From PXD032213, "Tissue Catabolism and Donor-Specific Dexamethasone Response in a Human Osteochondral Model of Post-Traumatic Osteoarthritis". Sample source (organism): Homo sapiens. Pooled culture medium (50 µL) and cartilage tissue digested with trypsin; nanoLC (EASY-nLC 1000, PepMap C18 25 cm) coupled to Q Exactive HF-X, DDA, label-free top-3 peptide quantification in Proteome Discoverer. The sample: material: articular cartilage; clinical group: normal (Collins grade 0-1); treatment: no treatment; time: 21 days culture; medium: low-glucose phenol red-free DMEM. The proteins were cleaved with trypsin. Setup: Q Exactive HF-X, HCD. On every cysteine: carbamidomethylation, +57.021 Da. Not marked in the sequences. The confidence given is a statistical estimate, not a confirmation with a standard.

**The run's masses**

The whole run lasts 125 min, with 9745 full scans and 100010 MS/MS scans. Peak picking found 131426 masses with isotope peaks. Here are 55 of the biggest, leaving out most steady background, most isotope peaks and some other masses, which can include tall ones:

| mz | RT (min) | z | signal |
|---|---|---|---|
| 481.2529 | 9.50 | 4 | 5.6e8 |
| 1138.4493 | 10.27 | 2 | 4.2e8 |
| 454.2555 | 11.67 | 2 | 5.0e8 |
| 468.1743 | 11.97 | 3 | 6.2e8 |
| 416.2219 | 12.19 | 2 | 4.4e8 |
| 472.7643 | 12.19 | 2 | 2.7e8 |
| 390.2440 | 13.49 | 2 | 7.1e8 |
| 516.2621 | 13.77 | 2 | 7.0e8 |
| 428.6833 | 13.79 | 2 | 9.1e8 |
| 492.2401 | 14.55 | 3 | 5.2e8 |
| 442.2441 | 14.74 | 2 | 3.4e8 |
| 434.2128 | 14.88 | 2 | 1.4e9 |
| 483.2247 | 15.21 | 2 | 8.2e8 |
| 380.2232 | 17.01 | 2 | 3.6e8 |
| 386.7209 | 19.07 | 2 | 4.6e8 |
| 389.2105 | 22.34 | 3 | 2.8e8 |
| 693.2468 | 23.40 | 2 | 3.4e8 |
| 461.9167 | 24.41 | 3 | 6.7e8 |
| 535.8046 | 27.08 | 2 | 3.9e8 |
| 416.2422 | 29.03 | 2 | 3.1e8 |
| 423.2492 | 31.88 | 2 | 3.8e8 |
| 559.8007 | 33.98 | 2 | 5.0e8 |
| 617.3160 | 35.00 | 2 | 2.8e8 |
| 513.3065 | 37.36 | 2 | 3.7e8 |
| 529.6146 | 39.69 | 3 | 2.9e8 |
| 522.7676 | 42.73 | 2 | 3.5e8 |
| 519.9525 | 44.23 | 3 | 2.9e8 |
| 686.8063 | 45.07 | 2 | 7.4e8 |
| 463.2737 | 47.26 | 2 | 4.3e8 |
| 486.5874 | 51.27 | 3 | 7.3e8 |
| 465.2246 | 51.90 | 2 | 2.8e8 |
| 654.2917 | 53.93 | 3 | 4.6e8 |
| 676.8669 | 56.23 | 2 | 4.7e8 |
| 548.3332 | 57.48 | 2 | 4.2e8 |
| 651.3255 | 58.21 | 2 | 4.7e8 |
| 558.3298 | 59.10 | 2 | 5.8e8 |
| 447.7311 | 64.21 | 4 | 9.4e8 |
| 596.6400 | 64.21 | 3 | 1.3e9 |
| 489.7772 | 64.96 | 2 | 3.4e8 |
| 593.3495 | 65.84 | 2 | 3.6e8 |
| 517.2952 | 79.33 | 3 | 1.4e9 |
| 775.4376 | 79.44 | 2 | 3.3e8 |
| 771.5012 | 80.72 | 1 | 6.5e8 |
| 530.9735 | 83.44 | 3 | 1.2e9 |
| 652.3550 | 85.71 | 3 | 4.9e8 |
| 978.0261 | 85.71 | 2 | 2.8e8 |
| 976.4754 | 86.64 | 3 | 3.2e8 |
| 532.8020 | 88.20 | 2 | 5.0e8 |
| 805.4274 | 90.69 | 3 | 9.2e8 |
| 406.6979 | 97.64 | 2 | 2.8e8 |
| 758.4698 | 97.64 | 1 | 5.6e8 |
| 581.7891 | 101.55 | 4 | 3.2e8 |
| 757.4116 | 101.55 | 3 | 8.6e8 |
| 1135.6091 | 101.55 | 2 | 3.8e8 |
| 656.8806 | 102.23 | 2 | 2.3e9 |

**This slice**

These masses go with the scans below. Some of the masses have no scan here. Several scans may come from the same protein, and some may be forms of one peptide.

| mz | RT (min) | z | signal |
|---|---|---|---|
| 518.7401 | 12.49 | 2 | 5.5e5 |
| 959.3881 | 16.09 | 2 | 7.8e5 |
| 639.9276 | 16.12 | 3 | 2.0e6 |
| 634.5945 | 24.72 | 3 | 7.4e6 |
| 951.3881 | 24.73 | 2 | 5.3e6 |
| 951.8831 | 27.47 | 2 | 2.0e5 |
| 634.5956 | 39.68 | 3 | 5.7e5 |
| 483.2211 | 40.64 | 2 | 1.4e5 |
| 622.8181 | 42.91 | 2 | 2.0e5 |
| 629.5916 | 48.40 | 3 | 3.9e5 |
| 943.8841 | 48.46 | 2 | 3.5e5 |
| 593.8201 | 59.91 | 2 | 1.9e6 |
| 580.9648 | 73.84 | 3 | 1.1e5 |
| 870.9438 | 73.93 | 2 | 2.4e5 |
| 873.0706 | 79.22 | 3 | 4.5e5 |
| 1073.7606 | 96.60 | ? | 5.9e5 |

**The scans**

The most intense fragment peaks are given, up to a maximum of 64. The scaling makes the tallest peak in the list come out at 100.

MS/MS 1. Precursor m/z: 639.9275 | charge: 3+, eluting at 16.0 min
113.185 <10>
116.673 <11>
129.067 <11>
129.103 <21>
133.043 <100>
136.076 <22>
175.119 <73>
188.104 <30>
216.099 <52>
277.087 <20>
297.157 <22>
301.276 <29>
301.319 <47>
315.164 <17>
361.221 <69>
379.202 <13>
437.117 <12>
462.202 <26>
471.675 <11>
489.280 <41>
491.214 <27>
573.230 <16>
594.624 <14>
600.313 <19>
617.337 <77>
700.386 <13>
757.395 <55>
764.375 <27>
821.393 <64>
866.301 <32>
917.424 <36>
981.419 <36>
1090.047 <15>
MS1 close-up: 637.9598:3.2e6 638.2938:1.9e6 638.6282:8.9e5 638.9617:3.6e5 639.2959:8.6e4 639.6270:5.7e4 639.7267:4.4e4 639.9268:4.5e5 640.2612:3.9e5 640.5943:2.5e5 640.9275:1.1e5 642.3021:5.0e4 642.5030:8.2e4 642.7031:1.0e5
Peptide candidates:
#1 NTVM[Oxidation]ECDACGM[Oxidation]QQSVR - 99%
Interpreted peaks: 133.043 = immonium C(cam); 175.119 = y1+; 188.104 = a2+; 216.099 = b2+; 277.087 = internal-M[Oxidation]E; 297.157 = b3-H2O+; 315.164 = b3+; 361.221 = y3+; 437.117 = internal-M[Oxidation]EC; 462.202 = b4+; 489.280 = y4+; 491.214 = y8++; 573.230 = b5-H2O+; 600.313 = y5-NH3+; 617.337 = y5+; 757.395 = y7-CH4SO+; 764.375 = y6+; 821.393 = y7+; 866.301 = b7+; 917.424 = y8-CH4SO+; 981.419 = y8+

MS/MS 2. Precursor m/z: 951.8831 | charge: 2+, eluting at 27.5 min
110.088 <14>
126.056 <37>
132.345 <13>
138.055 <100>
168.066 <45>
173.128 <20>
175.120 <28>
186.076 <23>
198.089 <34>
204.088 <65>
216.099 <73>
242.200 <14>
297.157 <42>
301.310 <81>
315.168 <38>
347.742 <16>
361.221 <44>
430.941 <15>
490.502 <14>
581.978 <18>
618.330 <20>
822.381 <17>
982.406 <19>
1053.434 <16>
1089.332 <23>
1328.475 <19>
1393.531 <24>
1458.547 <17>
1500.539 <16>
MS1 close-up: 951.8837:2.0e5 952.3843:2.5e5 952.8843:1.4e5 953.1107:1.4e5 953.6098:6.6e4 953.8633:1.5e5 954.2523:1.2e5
Compared with scan 1, this peptide measures about 15.01 Da lighter. The peaks in common include that scan's b2+, b3+, y1+ and y3+.
Peptide candidates:
#1 NTVMECDACGM[Oxidation]QQ[Deamidated]SVR - 65%
#2 NTVMECDACGM[Oxidation]Q[Deamidated]QSVR - 30%
Interpreted peaks under the best match: 175.120 = y1+; 198.089 = b2-H2O+; 216.099 = b2+; 297.157 = b3-H2O+; 315.168 = b3+; 361.221 = y3+; 822.381 = y7+; 982.406 = y8+

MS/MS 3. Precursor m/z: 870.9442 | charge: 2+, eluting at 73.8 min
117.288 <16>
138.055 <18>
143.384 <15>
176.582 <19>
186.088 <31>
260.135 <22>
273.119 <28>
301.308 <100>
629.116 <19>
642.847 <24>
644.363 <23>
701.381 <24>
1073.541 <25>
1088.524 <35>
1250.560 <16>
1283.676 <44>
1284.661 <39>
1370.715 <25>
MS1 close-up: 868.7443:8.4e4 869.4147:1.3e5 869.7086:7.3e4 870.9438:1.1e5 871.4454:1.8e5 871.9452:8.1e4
Peptide candidates:
#1 GQGQSPLGSDLGPQMLR - 90%
Interpreted peaks: 186.088 = b2+; 273.119 = internal-GQS; 644.363 = y5+; 701.381 = y6+; 1073.541 = y10+; 1283.676 = y12+; 1370.715 = y13+

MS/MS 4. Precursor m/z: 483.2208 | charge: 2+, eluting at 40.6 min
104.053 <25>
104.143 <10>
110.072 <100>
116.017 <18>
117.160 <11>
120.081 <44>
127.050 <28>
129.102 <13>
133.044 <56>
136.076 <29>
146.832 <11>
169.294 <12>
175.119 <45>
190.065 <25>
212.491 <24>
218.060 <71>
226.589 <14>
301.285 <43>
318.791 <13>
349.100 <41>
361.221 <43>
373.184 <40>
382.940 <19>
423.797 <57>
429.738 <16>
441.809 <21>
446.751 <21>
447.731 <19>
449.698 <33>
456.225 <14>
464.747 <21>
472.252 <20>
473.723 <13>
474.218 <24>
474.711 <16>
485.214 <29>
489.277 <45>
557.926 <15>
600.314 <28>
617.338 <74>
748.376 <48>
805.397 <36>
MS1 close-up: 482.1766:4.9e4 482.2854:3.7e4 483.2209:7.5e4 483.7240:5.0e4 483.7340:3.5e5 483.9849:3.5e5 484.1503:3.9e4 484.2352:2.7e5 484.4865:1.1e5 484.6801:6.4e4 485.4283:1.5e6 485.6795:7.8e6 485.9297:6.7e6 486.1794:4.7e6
Relative to scan 1, this peptide measures about 952.33 Da lighter. Shared peaks include scan 1's y1+, y3+, y4+ and y5+.
Peptide candidates:
#1 CGMQQSVR - 99%
Interpreted peaks: 104.053 = immonium M; 133.044 = a1+; 175.119 = y1+; 190.065 = a2+; 218.060 = b2+; 349.100 = b3+; 361.221 = y3+; 472.252 = y4-NH3+; 474.218 = prec-H2O++; 474.711 = prec-NH3++; 489.277 = y4+; 600.314 = y5-NH3+; 617.338 = y5+; 748.376 = y6+; 805.397 = y7+

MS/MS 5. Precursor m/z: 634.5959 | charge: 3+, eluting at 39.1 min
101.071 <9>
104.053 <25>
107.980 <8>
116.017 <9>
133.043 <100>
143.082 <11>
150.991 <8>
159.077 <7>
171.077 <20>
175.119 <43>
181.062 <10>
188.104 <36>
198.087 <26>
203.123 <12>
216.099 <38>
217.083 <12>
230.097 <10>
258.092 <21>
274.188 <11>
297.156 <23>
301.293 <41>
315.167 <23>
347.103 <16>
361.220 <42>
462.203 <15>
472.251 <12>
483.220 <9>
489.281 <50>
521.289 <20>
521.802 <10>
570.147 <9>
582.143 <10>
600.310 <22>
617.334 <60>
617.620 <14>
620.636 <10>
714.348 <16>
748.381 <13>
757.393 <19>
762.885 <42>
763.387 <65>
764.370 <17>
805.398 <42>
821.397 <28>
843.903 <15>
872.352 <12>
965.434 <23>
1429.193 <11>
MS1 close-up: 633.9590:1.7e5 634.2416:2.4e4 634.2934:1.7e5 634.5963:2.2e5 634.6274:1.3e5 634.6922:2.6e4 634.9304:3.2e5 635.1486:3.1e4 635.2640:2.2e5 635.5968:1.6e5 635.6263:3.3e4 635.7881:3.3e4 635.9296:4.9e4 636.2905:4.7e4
Relative to scan 1, this peptide measures about 15.99 Da lighter. Recurring here: that scan's b2+, b3+, b4+, y1+, y3+, y4+ and y5+. Moved by the same mass, divided by the ion's charge: scan 1's y6+ to 748.381, y7+ to 805.398, y8+ to 965.434, y8++ to 483.220.
Peptide candidates:
#1 NTVM[Oxidation]ECDACGMQQSVR - 99%
Interpreted peaks: 101.071 = immonium Q; 104.053 = immonium M; 133.043 = immonium C(cam); 175.119 = y1+; 188.104 = a2+; 198.087 = b2-H2O+; 216.099 = b2+; 274.188 = y2+; 297.156 = b3-H2O+; 315.167 = b3+; 347.103 = internal-CDA; 361.220 = y3+; 462.203 = b4+; 472.251 = y4-NH3+; 483.220 = y8++; 489.281 = y4+; 600.310 = y5-NH3+; 617.334 = y5+; 748.381 = y6+; 805.398 = y7+; 965.434 = y8+

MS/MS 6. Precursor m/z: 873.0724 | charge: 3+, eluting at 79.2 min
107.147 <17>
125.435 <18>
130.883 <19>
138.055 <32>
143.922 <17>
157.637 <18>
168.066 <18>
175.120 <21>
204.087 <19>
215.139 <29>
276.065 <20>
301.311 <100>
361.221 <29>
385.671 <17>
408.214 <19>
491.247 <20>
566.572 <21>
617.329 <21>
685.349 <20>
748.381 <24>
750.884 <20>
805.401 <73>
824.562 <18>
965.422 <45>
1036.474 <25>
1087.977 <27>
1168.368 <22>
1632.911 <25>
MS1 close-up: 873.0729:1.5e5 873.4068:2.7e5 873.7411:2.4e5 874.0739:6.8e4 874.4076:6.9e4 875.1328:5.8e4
Relative to scan 4, the neutral mass is about 1651.77 Da heavier. Recurring here: that scan's y1+, y3+, y5+, y6+ and y7+.
Peptide candidates:
#1 EITFLKNTVMECDACGMQQSVR - 90%
Interpreted peaks: 175.120 = y1+; 215.139 = a2+; 361.221 = y3+; 491.247 = b4+; 617.329 = y5+; 748.381 = y6+; 805.401 = y7+; 965.422 = y8+; 1036.474 = y9+

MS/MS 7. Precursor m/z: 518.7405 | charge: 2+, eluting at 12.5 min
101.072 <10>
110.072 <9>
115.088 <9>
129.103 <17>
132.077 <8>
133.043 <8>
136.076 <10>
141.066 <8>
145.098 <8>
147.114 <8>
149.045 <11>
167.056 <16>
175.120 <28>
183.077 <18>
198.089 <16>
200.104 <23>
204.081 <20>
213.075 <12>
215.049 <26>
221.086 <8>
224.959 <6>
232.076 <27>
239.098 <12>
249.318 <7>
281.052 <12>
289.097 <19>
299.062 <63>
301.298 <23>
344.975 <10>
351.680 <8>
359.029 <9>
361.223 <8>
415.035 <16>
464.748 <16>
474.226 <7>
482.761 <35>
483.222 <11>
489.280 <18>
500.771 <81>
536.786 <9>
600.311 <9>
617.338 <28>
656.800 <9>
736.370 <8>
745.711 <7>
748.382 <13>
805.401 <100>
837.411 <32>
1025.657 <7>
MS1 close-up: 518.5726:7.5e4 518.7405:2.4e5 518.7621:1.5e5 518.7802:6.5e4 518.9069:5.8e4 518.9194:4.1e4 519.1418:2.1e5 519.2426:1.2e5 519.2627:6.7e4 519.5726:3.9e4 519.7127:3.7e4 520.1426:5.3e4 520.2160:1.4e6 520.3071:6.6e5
Compared with scan 4, this peptide measures about 71.04 Da heavier. Recurring here: that scan's y1+, y3+, y4+, y5+, y6+ and y7+. Shifted by that mass: scan 4's b2+ to 289.097 (b3+ here).
Peptide candidates:
#1 ACGMQQSVR - 99%
Interpreted peaks: 101.072 = immonium Q; 133.043 = immonium C(cam); 175.120 = y1+; 204.081 = a2+; 232.076 = b2+; 289.097 = b3+; 361.223 = y3+; 483.222 = y8++; 489.280 = y4+; 600.311 = y5-NH3+; 617.338 = y5+; 748.382 = y6+; 805.401 = y7+

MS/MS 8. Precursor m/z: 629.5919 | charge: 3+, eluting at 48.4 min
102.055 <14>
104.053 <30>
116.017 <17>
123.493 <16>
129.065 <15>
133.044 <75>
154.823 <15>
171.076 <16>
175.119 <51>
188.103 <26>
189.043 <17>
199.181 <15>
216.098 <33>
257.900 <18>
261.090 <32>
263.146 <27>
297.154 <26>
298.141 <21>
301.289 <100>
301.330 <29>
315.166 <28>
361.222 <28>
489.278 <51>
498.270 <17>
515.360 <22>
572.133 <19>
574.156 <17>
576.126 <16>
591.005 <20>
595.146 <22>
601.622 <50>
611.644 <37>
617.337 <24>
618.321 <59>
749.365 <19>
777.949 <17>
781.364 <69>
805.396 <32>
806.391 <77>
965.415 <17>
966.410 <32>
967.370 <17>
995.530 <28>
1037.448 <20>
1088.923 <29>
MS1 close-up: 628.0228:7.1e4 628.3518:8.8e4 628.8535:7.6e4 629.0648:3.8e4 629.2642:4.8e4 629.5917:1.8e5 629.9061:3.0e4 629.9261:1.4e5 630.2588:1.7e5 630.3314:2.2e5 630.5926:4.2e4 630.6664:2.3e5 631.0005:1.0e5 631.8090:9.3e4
Against scan 5, this peptide measures about 15.01 Da lighter. The peaks in common include scan 5's b2+, b3+, y1+, y3+ and y4+.
Peptide candidates:
#1 NTVMECDACGMQ[Deamidated]QSVR - 95%
Interpreted peaks: 102.055 = immonium E; 104.053 = immonium M; 133.044 = immonium C(cam); 175.119 = y1+; 188.103 = a2+; 216.098 = b2+; 297.154 = b3-H2O+; 298.141 = b3-NH3+; 315.166 = b3+; 361.222 = y3+; 489.278 = y4+; 618.321 = y5+; 749.365 = y6+; 806.391 = y7+; 966.410 = y8+; 1037.448 = y9+

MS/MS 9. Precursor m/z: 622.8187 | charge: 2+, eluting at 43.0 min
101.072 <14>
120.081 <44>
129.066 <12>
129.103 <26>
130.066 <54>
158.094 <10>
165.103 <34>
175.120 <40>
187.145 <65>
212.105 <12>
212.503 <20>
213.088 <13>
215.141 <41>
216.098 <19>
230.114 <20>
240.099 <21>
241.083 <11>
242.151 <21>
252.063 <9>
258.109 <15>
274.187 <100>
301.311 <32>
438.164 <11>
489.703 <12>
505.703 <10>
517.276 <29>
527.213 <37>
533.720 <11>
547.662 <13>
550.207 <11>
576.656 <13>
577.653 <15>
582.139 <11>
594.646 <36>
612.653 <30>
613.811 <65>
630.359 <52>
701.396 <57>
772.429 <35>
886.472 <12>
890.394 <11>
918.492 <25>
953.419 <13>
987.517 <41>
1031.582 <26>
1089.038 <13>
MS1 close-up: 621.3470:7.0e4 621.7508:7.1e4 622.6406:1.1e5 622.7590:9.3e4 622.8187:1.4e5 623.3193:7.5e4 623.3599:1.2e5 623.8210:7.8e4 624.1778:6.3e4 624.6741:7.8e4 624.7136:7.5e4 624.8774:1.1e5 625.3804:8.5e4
Peptide candidates:
#1 QETNAALQDVR - 99%
Interpreted peaks: 101.072 = a1+; 158.094 = y1-NH3+; 175.120 = y1+; 216.098 = internal-TN; 230.114 = a2+; 240.099 = b2-H2O+; 241.083 = b2-NH3+; 242.151 = internal-LQ; 258.109 = b2+; 274.187 = y2+; 517.276 = y4+; 527.213 = b5-NH3+; 613.811 = prec-H2O++; 630.359 = y5+; 701.396 = y6+; 772.429 = y7+; 886.472 = y8+; 953.419 = b9-H2O+; 987.517 = y9+

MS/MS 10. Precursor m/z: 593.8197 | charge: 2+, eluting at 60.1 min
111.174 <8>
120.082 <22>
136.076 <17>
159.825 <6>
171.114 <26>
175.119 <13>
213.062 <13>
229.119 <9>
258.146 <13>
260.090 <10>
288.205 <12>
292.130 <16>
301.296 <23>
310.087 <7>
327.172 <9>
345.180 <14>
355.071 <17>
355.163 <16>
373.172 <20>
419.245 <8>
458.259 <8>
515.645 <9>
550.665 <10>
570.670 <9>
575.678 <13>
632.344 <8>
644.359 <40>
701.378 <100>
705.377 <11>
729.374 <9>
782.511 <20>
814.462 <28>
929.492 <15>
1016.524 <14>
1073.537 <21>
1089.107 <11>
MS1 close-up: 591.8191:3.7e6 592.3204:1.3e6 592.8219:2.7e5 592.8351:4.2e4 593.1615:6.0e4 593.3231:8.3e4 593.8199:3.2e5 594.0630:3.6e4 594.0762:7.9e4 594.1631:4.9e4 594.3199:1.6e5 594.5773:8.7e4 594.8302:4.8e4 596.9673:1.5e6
Relative to scan 3, the neutral mass is about 554.25 Da lighter. Recurring here: that scan's y5+, y6+ and y10+.
Peptide candidates:
#1 LGSDLGPQMLR - 99%
Interpreted peaks: 171.114 = b2+; 175.119 = y1+; 229.119 = internal-DL; 258.146 = b3+; 260.090 = internal-GSD; 288.205 = y2+; 345.180 = a4+; 355.163 = b4-H2O+; 373.172 = b4+; 419.245 = y3+; 644.359 = y5+; 701.378 = y6+; 814.462 = y7+; 929.492 = y8+; 1016.524 = y9+; 1073.537 = y10+

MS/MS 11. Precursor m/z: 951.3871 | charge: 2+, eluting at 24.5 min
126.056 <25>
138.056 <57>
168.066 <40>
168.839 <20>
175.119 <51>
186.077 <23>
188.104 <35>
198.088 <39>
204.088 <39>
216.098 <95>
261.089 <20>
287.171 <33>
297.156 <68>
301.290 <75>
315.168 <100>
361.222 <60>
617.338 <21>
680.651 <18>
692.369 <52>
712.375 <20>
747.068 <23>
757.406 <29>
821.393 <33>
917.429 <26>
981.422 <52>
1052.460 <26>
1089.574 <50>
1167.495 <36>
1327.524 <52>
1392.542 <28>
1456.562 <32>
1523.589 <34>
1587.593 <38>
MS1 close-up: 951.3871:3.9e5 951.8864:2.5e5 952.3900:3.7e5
Same neutral mass as scan 5, in a different charge state, but 15 min earlier. A modification may sit on another residue here, which would move the fragments between the two sites. Recurring here: that scan's b2+, b3+, y1+, y3+ and y5+.
Peptide candidates:
#1 NTVMECDACGM[Oxidation]QQSVR - 99%
Interpreted peaks: 175.119 = y1+; 188.104 = a2+; 198.088 = b2-H2O+; 216.098 = b2+; 261.089 = internal-ME; 287.171 = a3+; 297.156 = b3-H2O+; 315.168 = b3+; 361.222 = y3+; 617.338 = y5+; 821.393 = y7+; 917.429 = y8-CH4SO+; 981.422 = y8+; 1052.460 = y9+; 1167.495 = y10+; 1327.524 = y11+; 1456.562 = y12+; 1587.593 = y13+

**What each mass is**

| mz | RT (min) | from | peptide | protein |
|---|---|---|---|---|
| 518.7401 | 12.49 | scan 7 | ACGMQQSVR | COMP |
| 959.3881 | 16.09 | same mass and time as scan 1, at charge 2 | NTVM[Oxidation]ECDACGM[Oxidation]QQSVR | COMP |
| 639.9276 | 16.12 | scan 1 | NTVM[Oxidation]ECDACGM[Oxidation]QQSVR | COMP |
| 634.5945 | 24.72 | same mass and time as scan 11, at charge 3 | NTVMECDACGM[Oxidation]QQSVR | COMP |
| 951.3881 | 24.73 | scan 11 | NTVMECDACGM[Oxidation]QQSVR | COMP |
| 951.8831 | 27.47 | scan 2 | NTVMECDACGM[Oxidation]QQ[Deamidated]SVR (site uncertain) | COMP |
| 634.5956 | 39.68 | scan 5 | NTVM[Oxidation]ECDACGMQQSVR | COMP |
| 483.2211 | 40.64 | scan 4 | CGMQQSVR | COMP |
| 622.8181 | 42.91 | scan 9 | QETNAALQDVR | COMP |
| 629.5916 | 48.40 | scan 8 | NTVMECDACGMQ[Deamidated]QSVR | COMP |
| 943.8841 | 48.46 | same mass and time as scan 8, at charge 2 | NTVMECDACGMQ[Deamidated]QSVR | COMP |
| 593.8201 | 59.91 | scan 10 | LGSDLGPQMLR | COMP |
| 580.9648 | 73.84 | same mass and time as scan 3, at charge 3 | GQGQSPLGSDLGPQMLR | COMP |
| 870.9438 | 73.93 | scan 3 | GQGQSPLGSDLGPQMLR | COMP |
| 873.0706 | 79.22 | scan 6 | EITFLKNTVMECDACGMQQSVR | COMP |
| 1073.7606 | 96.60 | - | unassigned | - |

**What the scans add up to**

- Scans 1, 2, 3, 4, 5, 6, 7, 8, 9, 10 and 11: 7 peptides of Cartilage oligomeric matrix protein (COMP, P49747). These scans cover residues 20-36, 39-49 and 58-79 of its 757 residues.